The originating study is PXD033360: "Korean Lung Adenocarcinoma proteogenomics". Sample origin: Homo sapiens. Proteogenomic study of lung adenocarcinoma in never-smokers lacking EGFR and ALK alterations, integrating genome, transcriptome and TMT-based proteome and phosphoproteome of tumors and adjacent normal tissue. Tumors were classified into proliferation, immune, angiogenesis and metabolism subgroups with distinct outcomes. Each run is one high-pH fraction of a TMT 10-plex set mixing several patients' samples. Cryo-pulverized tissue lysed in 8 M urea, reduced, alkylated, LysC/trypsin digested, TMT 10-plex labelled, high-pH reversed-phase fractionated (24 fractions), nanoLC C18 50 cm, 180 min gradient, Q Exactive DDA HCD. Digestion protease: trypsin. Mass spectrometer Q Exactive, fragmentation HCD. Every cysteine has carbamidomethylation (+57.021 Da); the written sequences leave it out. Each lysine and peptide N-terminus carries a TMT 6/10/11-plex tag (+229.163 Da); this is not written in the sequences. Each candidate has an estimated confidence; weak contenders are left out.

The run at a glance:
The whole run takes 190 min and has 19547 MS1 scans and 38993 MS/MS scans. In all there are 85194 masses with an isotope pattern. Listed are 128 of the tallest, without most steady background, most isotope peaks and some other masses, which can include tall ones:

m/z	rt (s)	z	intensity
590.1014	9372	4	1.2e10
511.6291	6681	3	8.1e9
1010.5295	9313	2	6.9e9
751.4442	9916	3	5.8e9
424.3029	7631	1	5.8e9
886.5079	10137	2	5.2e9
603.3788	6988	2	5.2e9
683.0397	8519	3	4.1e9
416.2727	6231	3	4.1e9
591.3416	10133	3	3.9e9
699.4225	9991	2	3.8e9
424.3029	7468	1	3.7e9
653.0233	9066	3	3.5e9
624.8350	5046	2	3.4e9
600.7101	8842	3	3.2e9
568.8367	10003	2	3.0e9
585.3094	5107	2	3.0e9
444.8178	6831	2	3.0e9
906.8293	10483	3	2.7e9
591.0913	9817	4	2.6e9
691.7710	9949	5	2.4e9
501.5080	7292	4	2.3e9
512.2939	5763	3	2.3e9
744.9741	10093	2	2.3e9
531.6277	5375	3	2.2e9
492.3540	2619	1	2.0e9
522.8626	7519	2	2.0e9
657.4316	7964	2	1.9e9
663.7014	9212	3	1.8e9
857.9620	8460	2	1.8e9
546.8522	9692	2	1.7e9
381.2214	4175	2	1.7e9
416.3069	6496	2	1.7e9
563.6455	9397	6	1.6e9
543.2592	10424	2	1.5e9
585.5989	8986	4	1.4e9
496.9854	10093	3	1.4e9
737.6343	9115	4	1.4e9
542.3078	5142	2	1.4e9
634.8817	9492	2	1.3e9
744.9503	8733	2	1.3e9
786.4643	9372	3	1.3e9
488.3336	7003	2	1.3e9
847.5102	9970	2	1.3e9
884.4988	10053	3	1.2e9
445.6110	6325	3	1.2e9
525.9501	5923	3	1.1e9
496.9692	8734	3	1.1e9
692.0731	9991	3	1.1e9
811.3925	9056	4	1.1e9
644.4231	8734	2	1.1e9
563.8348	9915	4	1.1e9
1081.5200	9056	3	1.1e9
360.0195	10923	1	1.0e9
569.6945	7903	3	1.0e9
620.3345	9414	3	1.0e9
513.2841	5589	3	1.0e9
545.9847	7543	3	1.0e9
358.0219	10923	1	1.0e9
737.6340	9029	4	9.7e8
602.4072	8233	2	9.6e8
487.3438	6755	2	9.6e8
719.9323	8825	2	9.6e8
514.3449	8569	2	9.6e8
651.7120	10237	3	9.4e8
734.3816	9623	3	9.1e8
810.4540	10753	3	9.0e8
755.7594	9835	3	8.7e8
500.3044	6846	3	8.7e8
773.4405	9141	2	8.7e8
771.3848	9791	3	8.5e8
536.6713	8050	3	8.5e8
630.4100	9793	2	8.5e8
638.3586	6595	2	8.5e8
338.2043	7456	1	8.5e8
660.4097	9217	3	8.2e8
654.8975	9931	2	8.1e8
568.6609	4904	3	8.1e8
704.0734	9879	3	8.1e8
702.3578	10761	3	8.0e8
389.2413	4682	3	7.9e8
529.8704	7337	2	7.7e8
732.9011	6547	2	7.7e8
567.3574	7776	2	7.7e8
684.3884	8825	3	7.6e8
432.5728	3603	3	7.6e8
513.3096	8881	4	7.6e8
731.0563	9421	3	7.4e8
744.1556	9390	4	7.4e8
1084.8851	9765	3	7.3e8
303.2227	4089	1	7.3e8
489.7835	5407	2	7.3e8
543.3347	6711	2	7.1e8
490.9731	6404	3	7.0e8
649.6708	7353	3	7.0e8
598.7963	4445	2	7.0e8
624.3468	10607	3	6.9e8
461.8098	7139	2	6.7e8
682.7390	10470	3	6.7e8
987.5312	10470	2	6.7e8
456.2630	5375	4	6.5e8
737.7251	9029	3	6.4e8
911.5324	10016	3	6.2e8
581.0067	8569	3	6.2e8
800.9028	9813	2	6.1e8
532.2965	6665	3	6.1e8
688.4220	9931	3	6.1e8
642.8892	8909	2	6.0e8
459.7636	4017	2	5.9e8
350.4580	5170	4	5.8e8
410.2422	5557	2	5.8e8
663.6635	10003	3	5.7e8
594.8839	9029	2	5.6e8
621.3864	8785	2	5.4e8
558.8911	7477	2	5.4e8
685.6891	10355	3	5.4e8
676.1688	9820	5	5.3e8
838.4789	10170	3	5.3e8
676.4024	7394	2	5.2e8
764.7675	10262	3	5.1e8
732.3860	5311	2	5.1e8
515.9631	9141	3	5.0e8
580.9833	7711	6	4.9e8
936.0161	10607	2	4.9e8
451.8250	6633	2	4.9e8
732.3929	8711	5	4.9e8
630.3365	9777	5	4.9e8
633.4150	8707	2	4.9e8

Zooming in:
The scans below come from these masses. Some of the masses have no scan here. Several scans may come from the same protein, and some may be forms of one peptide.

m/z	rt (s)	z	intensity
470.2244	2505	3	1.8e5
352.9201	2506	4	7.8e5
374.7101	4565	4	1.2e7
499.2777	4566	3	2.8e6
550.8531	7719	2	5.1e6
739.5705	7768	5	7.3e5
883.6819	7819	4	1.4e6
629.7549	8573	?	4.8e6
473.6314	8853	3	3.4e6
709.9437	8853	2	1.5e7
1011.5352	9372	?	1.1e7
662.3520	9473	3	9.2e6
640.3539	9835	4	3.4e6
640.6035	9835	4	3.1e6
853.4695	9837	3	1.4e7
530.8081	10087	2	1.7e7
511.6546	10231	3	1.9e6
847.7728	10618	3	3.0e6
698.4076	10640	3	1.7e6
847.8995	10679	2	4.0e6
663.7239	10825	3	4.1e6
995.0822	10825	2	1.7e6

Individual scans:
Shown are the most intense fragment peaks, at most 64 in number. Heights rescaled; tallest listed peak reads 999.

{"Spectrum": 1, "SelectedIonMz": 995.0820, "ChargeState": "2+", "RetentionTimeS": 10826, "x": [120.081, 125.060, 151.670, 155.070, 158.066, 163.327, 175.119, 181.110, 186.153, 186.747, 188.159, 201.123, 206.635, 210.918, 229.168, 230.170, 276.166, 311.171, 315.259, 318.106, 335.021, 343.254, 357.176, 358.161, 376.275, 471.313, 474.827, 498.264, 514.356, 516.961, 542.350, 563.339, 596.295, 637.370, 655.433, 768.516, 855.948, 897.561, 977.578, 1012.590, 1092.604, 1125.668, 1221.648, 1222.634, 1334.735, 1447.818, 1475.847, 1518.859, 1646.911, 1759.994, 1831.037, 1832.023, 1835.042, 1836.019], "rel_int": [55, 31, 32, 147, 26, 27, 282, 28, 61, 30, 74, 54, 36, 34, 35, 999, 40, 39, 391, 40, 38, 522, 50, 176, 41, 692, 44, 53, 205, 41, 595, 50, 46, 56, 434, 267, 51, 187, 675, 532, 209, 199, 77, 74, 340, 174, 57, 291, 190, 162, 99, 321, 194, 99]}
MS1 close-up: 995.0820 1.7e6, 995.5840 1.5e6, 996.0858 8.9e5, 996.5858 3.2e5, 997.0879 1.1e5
Rank 1: LQAILEDIQVTLFTR [very strong]
From: Bifunctional glutamate/proline--tRNA ligase (EPRS1, P07814)
Labelled peaks: F immonium 120.081, y1 175.119, int. VT 201.123, cleaved tag 230.170, y2 276.166, a1 315.259, b1 343.254, int. DIQ 357.176, int. LED 358.161, b2 471.313, a3 514.356, b3 542.350, y5 637.370, b4 655.433, b5 768.516, b6 897.561, y8 977.578, b7 1012.590, y9 1092.604, b8 1125.668, y10 1221.648, y11 1334.735, y12 1447.818, y13 1518.859, y14 1646.911

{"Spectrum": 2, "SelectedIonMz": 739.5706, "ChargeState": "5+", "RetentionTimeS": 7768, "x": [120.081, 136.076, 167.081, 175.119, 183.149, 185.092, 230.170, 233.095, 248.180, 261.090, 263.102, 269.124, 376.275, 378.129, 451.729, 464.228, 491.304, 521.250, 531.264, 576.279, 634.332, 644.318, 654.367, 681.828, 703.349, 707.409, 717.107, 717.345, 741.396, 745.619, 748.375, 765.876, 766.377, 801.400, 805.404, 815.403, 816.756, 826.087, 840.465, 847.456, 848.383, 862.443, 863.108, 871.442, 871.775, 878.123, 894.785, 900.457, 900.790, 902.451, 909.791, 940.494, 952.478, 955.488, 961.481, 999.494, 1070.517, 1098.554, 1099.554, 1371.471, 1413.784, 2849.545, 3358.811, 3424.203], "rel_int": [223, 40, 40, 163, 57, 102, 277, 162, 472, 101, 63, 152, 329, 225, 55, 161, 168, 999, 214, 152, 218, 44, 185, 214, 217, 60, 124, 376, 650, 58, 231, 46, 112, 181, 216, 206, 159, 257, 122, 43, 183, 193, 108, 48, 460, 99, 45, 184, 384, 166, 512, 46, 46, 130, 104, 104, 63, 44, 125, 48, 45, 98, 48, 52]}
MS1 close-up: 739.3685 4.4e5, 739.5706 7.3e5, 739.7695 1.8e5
Rank 1: DADSTEFRPNAPVPLVIDM(ox)PEHNPGNLGGTMR selected as M+1 [moderate]; or DADSTEFRPNAPVP(ox)LVIDMPEHNPGNLGGTMR selected as M+1 [very weak]; or DADSTEFRPNAPVPLVIDMP(ox)EHNPGNLGGTMR selected as M+1 [very weak]
The site of the modification is ambiguous.
From: CTP synthase 2 (CTPS2, Q9NRF8)
Labelled peaks, assuming the first: F immonium 120.081, y1 175.119, cleaved tag 230.170, int. NPG 269.124, y9++ 451.729, y4 464.228, y5 521.250, b3 531.264, b8++ 576.279, y6 634.332, b10++ 681.828, b11++ 717.345, y7 748.375, b12++ 765.876, b12++ M+1 766.377, y8 805.404, b13++ 815.403, b6 848.383, y9 902.451

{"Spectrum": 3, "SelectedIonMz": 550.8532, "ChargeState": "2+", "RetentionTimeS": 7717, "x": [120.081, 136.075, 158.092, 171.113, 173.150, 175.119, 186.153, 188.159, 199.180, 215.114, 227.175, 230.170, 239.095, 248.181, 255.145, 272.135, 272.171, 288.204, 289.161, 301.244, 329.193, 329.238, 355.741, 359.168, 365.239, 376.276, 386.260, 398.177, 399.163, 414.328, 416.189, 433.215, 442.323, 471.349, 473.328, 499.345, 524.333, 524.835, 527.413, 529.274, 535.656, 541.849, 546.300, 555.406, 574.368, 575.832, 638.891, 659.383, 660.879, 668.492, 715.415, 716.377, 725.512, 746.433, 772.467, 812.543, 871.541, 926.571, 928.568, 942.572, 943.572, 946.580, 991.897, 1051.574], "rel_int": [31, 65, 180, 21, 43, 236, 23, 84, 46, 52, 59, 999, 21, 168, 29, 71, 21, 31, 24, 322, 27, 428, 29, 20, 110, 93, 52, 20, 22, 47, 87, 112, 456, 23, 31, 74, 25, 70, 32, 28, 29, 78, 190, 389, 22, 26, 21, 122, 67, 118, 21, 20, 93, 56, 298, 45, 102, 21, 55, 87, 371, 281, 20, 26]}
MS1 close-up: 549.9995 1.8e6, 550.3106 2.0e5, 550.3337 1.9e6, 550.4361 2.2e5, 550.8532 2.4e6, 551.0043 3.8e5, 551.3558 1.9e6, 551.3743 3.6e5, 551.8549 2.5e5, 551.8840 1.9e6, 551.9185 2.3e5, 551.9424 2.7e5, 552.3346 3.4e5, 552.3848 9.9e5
Rank 1: VLIIGSGGR [very strong]
From: Trifunctional purine biosynthetic protein adenosine-3 (GART, P22102)
Labelled peaks: y1-NH3 158.092, int. IG 171.113, y1 175.119, int. LI-CO 199.180, y2-NH3 215.114, int. LI 227.175, cleaved tag 230.170, y3-NH3 272.135, y3 289.161, a1 301.244, b1 329.238, y4-NH3 359.168, a2 414.328, y5-NH3 416.189, y5 433.215, b2 442.323, a3 527.413, y6-NH3 529.274, precursor-H2O++ 541.849, y6 546.300, b3 555.406, y7 659.383, b4 668.492, b5 725.512, y8 772.467, b6 812.543

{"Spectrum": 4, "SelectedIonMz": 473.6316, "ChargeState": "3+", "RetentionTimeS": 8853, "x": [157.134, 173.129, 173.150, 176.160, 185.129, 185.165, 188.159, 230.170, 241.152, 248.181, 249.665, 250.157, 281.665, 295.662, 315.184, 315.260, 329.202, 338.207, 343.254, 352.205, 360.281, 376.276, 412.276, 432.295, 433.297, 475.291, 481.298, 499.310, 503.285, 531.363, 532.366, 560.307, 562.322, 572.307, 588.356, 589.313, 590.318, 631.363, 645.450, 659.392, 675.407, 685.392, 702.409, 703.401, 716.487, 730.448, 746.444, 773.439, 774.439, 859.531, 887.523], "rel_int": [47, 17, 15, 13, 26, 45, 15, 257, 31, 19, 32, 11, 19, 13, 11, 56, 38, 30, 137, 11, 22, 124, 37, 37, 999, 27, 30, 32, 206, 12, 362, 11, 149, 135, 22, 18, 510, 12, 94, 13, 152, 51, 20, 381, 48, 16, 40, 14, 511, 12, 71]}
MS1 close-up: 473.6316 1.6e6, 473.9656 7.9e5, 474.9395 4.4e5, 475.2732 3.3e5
Rank 1: ICSIALVGK [very strong]
From: CTP synthase 2 (CTPS2, Q9NRF8)
Labelled peaks: int. IA-CO 157.134, int. IA 185.129, cleaved tag 230.170, a1 315.260, b1 343.254, y1 376.276, y2 433.297, a2 475.291, b2 503.285, y3 532.366, a3 562.322, b3-H2O 572.307, b3 590.318, y4 645.450, a4 675.407, b4-H2O 685.392, b4 703.401, y5 716.487, a5 746.444, b5 774.439, a6 859.531, b6 887.523

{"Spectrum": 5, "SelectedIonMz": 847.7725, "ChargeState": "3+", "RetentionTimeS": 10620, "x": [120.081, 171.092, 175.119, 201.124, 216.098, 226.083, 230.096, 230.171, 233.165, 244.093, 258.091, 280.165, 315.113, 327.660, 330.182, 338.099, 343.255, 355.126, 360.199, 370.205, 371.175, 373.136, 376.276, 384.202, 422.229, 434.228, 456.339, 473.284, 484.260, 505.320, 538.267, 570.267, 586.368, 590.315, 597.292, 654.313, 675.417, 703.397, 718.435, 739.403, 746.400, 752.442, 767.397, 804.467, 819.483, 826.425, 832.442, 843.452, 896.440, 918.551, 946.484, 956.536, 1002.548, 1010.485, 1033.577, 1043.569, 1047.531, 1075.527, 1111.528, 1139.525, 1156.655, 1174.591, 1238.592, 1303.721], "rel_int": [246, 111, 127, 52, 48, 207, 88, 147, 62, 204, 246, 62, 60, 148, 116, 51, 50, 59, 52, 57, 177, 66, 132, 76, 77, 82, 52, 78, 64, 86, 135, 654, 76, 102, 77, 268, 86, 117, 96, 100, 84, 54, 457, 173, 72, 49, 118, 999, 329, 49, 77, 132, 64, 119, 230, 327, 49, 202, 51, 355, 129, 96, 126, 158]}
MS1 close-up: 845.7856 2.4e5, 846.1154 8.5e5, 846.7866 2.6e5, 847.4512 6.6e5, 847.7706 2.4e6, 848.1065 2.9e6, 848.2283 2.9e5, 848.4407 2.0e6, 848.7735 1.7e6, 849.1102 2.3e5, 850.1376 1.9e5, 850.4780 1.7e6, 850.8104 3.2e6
Rank 1: GM(ox)YGIENEVFLSLPCILNAR [very strong]
From: L-lactate dehydrogenase B chain (LDHB, P07195)
Labelled peaks: F immonium 120.081, y1 175.119, int. LS 201.124, int. EN-CO 216.098, int. EN-H2O 226.083, int. PC-CO 230.096, cleaved tag 230.171, int. EN 244.093, int. PC 258.091, int. ENE-H2O 355.126, y3 360.199, int. LPC 371.175, int. ENE 373.136, y7++ 422.229, b2 434.228, y4 473.284, int. LPCI 484.260, y5 586.368, b4-CH4SO 590.315, b3 597.292, b4 654.313, b5-CH4SO 703.397, a5 739.403, y6 746.400, b5 767.397, y7-NH3 826.425, b6-CH4SO 832.442, y7 843.452, b6 896.440, b7-CH4SO 946.484, y8 956.536, b7 1010.485, y9 1043.569, b8-CH4SO 1075.527, a8 1111.528, b8 1139.525, y10 1156.655, b9-CH4SO 1174.591, b9 1238.592, y11 1303.721

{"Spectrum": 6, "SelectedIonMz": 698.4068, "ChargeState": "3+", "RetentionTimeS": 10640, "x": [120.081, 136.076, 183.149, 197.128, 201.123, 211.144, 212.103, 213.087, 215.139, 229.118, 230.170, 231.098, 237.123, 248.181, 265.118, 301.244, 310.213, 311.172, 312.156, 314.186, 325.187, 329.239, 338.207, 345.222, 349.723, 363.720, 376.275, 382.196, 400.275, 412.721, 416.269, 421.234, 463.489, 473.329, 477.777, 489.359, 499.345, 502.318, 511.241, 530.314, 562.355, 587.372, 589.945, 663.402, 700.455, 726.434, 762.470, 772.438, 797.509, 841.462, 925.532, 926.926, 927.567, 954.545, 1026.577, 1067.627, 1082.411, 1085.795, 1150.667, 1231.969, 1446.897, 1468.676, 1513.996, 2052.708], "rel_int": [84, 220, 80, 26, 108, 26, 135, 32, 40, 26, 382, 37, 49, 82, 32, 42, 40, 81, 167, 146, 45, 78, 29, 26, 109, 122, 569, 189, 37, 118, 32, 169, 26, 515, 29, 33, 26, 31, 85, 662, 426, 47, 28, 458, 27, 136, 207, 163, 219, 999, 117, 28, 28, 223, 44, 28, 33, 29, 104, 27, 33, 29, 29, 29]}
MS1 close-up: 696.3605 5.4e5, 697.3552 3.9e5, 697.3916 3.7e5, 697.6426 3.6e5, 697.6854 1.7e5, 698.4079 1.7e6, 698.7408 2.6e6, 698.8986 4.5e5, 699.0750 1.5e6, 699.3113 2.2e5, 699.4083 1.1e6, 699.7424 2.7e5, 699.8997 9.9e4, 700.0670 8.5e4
Rank 1: VSNPVDILTYVTWK [very strong]
From: L-lactate dehydrogenase B chain (LDHB, P07195)
Labelled peaks: Y immonium 136.076, int. PV 197.128, int. VT 201.123, int. NP 212.103, int. LT 215.139, int. DI 229.118, cleaved tag 230.170, int. TY-CO 237.123, int. TY 265.118, a1 301.244, int. NPV 311.172, int. PVD 312.156, b1 329.239, y1 376.275, b2 416.269, a3 502.318, b3 530.314, y2 562.355, y3 663.402, b5 726.434, y4 762.470, b6 841.462, y5 925.532, b7 954.545, y6 1026.577, b8 1067.627, b9-H2O 1150.667

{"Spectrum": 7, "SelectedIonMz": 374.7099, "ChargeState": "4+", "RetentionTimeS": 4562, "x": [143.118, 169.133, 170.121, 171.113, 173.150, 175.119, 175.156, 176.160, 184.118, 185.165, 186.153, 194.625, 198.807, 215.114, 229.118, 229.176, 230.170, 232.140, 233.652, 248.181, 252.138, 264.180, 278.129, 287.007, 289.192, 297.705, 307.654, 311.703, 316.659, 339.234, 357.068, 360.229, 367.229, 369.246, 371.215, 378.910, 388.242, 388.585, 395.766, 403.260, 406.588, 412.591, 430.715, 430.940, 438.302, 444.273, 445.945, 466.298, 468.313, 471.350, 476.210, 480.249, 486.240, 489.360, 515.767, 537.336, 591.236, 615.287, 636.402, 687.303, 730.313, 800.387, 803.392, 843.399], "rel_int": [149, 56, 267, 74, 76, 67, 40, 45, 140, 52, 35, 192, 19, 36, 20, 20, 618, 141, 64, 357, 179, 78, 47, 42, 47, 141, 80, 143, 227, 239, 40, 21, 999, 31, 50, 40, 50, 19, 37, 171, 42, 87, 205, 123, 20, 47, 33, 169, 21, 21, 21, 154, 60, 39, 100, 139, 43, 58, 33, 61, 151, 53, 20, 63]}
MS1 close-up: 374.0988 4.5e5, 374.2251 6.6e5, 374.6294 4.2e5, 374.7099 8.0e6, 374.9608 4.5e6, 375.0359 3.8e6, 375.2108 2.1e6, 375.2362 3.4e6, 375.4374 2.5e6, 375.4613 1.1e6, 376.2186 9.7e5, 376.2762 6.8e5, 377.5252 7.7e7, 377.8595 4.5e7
Rank 1: HVAVLDEDRGR [very strong]
From: Hexokinase-3 (HK3, P52790)
Labelled peaks: int. VA-CO 143.118, int. VA 171.113, y1 175.119, b1++ 184.118, y3++ 194.625, y2-NH3 215.114, int. LD 229.118, cleaved tag 230.170, y2 232.140, b2++ 233.652, y4++ 252.138, y5-H2O++ 307.654, y5++ 316.659, a1 339.234, b1 367.229, y3-NH3 371.215, y3 388.242, y7++ 430.715, a2 438.302, b2 466.298, y8++ 480.249, y4-NH3 486.240, y9++ 515.767, b3 537.336, y5-NH3 615.287, b4 636.402, y6-NH3 730.313, y7-NH3 843.399

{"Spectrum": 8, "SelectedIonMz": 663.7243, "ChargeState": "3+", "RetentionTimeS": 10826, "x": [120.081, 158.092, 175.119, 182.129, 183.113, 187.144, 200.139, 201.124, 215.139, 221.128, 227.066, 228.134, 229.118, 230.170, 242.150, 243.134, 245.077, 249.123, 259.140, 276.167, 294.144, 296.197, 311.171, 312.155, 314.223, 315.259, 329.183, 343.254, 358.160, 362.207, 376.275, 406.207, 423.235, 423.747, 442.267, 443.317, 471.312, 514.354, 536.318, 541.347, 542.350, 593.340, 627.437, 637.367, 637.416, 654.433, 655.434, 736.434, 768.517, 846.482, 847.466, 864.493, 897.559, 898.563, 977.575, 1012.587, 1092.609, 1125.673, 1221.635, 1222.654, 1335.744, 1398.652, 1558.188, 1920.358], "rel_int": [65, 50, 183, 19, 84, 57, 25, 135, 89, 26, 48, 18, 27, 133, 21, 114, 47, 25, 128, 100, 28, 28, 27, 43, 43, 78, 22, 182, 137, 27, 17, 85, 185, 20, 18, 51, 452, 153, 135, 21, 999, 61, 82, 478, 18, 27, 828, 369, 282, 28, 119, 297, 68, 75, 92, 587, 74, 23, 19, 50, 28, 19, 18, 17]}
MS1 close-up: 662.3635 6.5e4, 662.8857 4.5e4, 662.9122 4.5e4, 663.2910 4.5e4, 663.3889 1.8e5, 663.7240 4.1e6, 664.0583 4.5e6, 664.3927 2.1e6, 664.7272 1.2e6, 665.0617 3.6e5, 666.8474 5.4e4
The same neutral mass as scan 1, in a different charge state and at about the same time. The peaks in common include scan 1's b6, b7, b8, y1, y2, y5, y8 and y9.
Rank 1: LQAILEDIQVTLFTR [very strong]
From: Bifunctional glutamate/proline--tRNA ligase (EPRS1, P07814)
Labelled peaks: F immonium 120.081, y1-NH3 158.092, y1 175.119, int. VT-H2O 183.113, int. TL-CO 187.144, int. QV-CO 200.139, int. VT 201.124, int. TL 215.139, int. FT-CO 221.128, int. ED-H2O 227.066, int. QV 228.134, int. DI 229.118, cleaved tag 230.170, int. IQ 242.150, int. LE 243.134, int. ED 245.077, int. FT 249.123, y2-NH3 259.140, y2 276.167, int. QVT-H2O 311.171, a1 315.259, int. QVT 329.183, b1 343.254, int. LED 358.160, int. TLF 362.207, y3-NH3 406.207, y3 423.235, y7-H2O++ 423.747, int. IQVT 442.267, a2 443.317, b2 471.312, a3 514.354, y4 536.318, b3 542.350, a4 627.437, y5 637.367, b4 655.434, y6 736.434, b5 768.517, y7-H2O 846.482, y7-NH3 847.466, y7 864.493, b6 897.559, b6 M+1 898.563, y8 977.575, b7 1012.587, y9 1092.609, b8 1125.673

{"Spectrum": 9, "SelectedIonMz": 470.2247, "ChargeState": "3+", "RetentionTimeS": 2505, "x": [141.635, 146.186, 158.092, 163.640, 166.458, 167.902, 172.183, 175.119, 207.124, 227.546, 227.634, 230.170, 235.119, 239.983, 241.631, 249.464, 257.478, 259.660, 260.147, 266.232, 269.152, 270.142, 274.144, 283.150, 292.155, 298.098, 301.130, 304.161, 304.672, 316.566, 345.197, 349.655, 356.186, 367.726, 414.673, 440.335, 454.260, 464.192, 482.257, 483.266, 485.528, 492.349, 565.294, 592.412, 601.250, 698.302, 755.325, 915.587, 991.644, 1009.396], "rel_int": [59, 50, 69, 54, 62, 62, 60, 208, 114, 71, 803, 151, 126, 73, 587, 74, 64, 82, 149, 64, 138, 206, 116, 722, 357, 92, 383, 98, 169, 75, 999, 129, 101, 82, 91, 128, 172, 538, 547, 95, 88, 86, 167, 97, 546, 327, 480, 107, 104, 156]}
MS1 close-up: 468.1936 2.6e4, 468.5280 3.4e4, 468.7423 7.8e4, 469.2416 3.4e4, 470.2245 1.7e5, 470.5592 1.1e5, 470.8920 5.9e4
Rank 1: DHTAGPHCER [very strong]
From: Laminin subunit gamma-3 (LAMC3, Q9Y6N6)
Labelled peaks: y1-NH3 158.092, y1 175.119, int. PH-CO 207.124, cleaved tag 230.170, int. PH 235.119, b2++ 241.631, b3-H2O++ 283.150, b3++ 292.155, int. HC 298.098, y4++ 301.130, y2 304.161, b1 345.197, y5++ 349.655, b5++ 356.186, a2 454.260, y3 464.192, b2 482.257, b3-H2O 565.294, y4 601.250, y5 698.302, y6 755.325

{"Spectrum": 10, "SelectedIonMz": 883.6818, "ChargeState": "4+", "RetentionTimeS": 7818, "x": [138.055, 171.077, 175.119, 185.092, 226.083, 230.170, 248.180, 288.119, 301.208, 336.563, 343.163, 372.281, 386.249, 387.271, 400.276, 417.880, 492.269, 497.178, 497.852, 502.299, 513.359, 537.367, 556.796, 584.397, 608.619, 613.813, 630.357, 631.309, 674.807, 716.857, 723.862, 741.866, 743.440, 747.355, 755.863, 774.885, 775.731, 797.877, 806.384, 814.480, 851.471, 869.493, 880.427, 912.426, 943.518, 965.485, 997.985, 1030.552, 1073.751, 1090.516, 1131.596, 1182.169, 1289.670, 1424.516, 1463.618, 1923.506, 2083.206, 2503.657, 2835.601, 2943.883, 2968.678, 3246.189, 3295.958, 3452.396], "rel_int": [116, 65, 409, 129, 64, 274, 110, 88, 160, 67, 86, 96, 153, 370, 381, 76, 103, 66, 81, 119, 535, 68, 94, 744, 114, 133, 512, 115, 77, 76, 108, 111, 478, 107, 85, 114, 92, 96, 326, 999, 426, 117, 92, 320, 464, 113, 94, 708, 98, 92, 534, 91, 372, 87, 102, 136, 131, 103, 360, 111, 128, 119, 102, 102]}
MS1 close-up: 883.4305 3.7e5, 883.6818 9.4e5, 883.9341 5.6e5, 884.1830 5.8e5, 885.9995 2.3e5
Rank 1: AVLASM(ox)DNENM(ox)HTPDIGGQGTTSEAIQDVIR [strong]
From: Isocitrate dehydrogenase [NAD] subunit gamma, mitochondrial (IDH3G, P51553)
Labelled peaks: y1 175.119, cleaved tag 230.170, int. SEA 288.119, b1 301.208, int. QDV 343.163, a2 372.281, y3 387.271, b2 400.276, y4 502.299, b3 513.359, b4 584.397, y5 630.357, y6 743.440, y7 814.480, b7-CH4SO 869.493, y8 943.518, y9 1030.552, y10 1131.596, y12 1289.670

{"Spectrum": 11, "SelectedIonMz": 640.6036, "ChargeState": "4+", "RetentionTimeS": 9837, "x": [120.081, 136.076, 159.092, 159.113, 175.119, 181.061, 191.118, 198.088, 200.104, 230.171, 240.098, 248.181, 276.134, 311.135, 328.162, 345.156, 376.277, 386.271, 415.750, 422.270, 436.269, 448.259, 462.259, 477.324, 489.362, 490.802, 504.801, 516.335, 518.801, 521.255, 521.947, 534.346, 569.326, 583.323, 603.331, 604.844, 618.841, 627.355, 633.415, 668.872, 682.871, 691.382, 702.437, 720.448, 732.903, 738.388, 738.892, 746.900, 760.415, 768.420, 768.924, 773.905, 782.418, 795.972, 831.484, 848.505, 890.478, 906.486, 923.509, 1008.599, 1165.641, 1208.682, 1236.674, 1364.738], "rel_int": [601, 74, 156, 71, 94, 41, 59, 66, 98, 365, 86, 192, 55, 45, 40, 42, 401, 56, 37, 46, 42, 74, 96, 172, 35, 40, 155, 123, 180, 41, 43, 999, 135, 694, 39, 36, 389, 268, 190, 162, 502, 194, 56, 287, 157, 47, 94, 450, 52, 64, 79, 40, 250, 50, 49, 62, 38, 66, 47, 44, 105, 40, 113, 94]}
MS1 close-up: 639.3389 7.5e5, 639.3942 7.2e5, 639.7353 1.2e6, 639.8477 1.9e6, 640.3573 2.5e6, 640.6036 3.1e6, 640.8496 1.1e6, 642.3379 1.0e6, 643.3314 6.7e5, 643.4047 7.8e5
Rank 1: RWFGFLEAQQAFQSVGTK selected as M+1 [very strong]
From: Bifunctional glutamate/proline--tRNA ligase (EPRS1, P07814)
Labelled peaks: F immonium 120.081, W immonium 159.092, int. AQ 200.104, cleaved tag 230.171, int. FQ 276.134, int. AQQ 328.162, y1 376.277, b1 386.271, y6-H2O++ 415.750, b5++ 462.259, y2 477.324, y3-H2O 516.335, b6++ 518.801, y3 534.346, b7++ 583.323, b8++ 618.841, y4 633.415, b9++ 682.871, y5-H2O 702.437, y5 720.448, b10-NH3++ 738.388, b10-NH3++ M+1 738.892, b10++ 746.900, b11-NH3++ 773.905, b11++ 782.418, y6-NH3 831.484, y6 848.505, b5-NH3 906.486, b5 923.509, b7 1165.641, a8 1208.682, b8 1236.674, b9 1364.738

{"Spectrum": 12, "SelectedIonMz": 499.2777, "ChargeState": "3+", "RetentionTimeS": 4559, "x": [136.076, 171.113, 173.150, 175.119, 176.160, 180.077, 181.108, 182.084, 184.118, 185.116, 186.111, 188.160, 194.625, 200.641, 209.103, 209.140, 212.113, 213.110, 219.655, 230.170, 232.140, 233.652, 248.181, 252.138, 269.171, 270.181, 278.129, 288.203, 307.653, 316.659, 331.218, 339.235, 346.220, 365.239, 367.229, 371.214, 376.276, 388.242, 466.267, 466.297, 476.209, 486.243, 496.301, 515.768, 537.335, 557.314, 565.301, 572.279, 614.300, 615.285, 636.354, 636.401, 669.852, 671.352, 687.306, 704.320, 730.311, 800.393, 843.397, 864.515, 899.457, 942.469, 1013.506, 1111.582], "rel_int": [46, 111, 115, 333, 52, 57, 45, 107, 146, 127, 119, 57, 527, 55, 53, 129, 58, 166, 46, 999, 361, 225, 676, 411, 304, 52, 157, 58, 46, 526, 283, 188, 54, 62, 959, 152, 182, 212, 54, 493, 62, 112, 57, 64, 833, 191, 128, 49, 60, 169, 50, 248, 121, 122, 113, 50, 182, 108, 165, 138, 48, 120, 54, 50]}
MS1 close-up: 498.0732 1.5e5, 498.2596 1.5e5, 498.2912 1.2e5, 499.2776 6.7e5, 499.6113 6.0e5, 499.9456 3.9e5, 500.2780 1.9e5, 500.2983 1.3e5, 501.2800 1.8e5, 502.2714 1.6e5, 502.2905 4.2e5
The same neutral mass as scan 7, at another charge and at about the same time. Recurring here: scan 7's b4, y1, y2, y3, y3++, y4++, y5++ and y9++.
Rank 1: HVAVLDEDRGR [very strong]
From: Hexokinase-3 (HK3, P52790)
Labelled peaks: int. VA 171.113, y1 175.119, b1++ 184.118, y3-NH3++ 186.111, y3++ 194.625, cleaved tag 230.170, y2 232.140, b2++ 233.652, y4++ 252.138, b3++ 269.171, int. VAV 270.181, y5-H2O++ 307.653, y5++ 316.659, a1 339.235, b1 367.229, y3-NH3 371.214, y3 388.242, b2 466.297, y4-NH3 486.243, y9++ 515.768, b3 537.335, y10++ 565.301, y5-H2O 614.300, y5-NH3 615.285, b4 636.401, y6-NH3 730.311, y7-NH3 843.397, b6 864.515, y8-NH3 942.469, y9-NH3 1013.506, y10-H2O 1111.582

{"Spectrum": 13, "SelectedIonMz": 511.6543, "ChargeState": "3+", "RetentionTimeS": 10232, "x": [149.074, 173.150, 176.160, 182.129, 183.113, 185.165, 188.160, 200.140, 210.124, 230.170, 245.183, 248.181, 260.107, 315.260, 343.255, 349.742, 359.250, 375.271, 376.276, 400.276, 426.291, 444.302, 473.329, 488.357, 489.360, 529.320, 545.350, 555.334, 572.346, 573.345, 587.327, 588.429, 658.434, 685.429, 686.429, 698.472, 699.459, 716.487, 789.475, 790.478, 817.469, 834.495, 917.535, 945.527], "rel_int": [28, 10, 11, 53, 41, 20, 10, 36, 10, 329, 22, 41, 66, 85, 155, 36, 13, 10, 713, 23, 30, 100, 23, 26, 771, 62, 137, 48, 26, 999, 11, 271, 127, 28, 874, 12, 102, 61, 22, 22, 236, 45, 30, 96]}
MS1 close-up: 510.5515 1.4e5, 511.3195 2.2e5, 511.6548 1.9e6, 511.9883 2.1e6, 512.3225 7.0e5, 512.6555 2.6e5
Rank 1: ITELMQVLK [very strong]
From: ATP-binding cassette sub-family D member 3 (ABCD3, P28288)
Labelled peaks: cleaved tag 230.170, y2++ 245.183, int. MQ 260.107, a1 315.260, b1 343.255, y1-NH3 359.250, y1 376.276, b2-H2O 426.291, b2 444.302, y2 489.360, a3 545.350, b3-H2O 555.334, b3 573.345, y3 588.429, a4 658.434, b4 686.429, y4-H2O 698.472, y4-NH3 699.459, y4 716.487, a5 789.475, b5 817.469, a6 917.535, b6 945.527

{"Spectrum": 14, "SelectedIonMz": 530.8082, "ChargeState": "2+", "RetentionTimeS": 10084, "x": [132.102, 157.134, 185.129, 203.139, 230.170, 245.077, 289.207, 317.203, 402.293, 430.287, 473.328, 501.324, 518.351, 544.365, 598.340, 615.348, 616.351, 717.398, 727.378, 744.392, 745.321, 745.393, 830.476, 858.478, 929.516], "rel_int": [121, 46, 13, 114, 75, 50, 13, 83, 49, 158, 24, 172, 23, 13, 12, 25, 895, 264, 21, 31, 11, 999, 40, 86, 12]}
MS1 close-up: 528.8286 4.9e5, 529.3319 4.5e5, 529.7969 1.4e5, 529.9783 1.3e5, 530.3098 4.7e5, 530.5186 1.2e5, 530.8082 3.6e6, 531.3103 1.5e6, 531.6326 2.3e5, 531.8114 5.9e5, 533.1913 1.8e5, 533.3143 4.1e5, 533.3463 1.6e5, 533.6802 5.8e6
Rank 1: SLADELAL [very strong]
From: L-lactate dehydrogenase B chain (LDHB, P07195)
Labelled peaks: y1 132.102, y2-H2O 185.129, y2 203.139, cleaved tag 230.170, int. DE 245.077, a1 289.207, b1 317.203, a2 402.293, b2 430.287, a3 473.328, b3 501.324, b4-H2O 598.340, b4 616.351, a5 717.398, b5-H2O 727.378, b5 745.393, b6 858.478, b7 929.516

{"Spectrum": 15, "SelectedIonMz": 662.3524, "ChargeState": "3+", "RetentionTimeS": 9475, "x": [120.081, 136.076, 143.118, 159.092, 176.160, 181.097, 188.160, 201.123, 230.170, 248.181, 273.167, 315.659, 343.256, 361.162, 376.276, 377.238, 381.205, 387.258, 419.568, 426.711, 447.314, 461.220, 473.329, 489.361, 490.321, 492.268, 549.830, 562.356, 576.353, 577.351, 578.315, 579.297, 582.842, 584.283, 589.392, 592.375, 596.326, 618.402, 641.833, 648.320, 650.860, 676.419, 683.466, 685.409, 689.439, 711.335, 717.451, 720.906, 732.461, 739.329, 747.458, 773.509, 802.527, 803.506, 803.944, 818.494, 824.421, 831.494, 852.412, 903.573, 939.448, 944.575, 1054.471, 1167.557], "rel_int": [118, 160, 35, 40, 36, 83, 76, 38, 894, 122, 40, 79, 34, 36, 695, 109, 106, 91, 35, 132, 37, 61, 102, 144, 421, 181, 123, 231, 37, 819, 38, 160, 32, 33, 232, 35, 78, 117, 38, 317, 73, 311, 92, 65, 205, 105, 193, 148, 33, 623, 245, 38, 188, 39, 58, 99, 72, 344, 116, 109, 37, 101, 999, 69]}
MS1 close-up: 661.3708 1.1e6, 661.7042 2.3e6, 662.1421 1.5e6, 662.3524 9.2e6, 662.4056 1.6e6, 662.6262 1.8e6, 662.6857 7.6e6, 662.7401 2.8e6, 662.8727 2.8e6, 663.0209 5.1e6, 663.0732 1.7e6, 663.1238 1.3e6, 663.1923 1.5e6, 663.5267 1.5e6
Rank 1: FDSCLSDLAAVSNK [very strong]
From: Conserved oligomeric Golgi complex subunit 4 (COG4, Q9H9E3)
Labelled peaks: F immonium 120.081, int. LS 201.123, cleaved tag 230.170, y1 376.276, b1 377.238, y2 490.321, b2 492.268, y3 577.351, b3 579.297, y4 676.419, a4 711.335, b4 739.329, y5 747.458, y6 818.494, a5 824.421, b5 852.412, b6 939.448, b7 1054.471, b8 1167.557

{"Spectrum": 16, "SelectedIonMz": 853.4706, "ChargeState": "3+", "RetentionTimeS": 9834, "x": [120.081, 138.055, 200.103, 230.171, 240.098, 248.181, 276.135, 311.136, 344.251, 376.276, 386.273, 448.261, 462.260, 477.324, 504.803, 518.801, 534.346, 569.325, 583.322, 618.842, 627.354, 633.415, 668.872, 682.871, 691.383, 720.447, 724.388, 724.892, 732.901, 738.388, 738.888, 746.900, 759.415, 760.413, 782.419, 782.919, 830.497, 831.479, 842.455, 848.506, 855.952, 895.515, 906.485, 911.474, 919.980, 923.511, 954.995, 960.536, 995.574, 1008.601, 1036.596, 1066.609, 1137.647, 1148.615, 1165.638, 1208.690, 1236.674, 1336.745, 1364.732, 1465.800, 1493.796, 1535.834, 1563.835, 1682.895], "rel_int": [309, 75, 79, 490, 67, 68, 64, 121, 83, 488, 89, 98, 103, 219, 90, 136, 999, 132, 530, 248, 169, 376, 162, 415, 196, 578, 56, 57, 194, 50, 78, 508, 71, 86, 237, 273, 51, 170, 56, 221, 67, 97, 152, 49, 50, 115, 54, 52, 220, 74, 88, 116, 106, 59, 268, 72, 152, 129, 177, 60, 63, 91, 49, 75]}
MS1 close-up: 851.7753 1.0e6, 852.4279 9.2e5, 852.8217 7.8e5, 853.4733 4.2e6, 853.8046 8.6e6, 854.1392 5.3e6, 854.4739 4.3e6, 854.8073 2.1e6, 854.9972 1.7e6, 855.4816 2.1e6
Rank 1: RWFGFLEAQQAFQSVGTK [very strong]
From: Bifunctional glutamate/proline--tRNA ligase (EPRS1, P07814)
Labelled peaks: F immonium 120.081, int. AQ 200.103, cleaved tag 230.171, int. FQ 276.135, y1 376.276, b1 386.273, b5++ 462.260, y2 477.324, b6++ 518.801, y3 534.346, b7++ 583.322, b8++ 618.842, y4 633.415, b9++ 682.871, y5 720.447, b10-NH3++ 738.388, b10-NH3++ M+1 738.888, b10++ 746.900, b4-NH3 759.415, b11++ 782.419, b11++ M+1 782.919, y6-H2O 830.497, y6-NH3 831.479, y6 848.506, b12++ 855.952, a5 895.515, b5-NH3 906.485, b13-NH3++ 911.474, b13++ 919.980, b5 923.511, y7 995.574, a6 1008.601, b6 1036.596, y8 1066.609, a7 1137.647, b7-NH3 1148.615, b7 1165.638, b8 1236.674, a9 1336.745, b9 1364.732, a11 1535.834, b11 1563.835

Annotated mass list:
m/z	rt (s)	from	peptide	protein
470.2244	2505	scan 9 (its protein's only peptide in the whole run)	DHTAGPHCER	LAMC3 (rests on one peptide)
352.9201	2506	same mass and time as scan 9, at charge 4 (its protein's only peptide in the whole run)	DHTAGPHCER	LAMC3 (rests on one peptide)
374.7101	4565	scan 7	HVAVLDEDRGR	HK3
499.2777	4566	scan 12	HVAVLDEDRGR	HK3
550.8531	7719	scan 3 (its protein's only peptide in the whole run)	VLIIGSGGR	GART (rests on one peptide)
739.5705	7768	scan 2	DADSTEFRPNAPVPLVIDM(ox)PEHNPGNLGGTMR selected as M+1 (site uncertain)	CTPS2
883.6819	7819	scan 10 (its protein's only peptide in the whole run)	AVLASM(ox)DNENM(ox)HTPDIGGQGTTSEAIQDVIR	IDH3G (rests on one peptide)
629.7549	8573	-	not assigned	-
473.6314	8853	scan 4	ICSIALVGK	CTPS2
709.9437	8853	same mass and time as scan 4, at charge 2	ICSIALVGK	CTPS2
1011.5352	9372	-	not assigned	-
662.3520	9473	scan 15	FDSCLSDLAAVSNK	COG4
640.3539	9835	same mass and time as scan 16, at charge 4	RWFGFLEAQQAFQSVGTK	EPRS1
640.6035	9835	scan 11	RWFGFLEAQQAFQSVGTK selected as M+1	EPRS1
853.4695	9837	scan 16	RWFGFLEAQQAFQSVGTK	EPRS1
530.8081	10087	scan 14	SLADELAL	LDHB
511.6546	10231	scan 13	ITELMQVLK	ABCD3
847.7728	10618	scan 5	GM(ox)YGIENEVFLSLPCILNAR	LDHB
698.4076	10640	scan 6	VSNPVDILTYVTWK	LDHB
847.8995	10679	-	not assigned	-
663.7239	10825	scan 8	LQAILEDIQVTLFTR	EPRS1
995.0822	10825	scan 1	LQAILEDIQVTLFTR	EPRS1

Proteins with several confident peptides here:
- Scans 1, 8, 11 and 16: 2 peptides of Bifunctional glutamate/proline--tRNA ligase (EPRS1, P07814). These scans cover residues 149-166 and 1401-1415 of its 1512 residues.
- Scans 2 and 4: 2 peptides of CTP synthase 2 (CTPS2, Q9NRF8). These scans cover residues 298-306 and 418-449 of its 586 residues.
- Scans 5, 6 and 14: 3 peptides of L-lactate dehydrogenase B chain (LDHB, P07195). These scans cover residues 44-51, 137-150 and 280-299 of its 334 residues.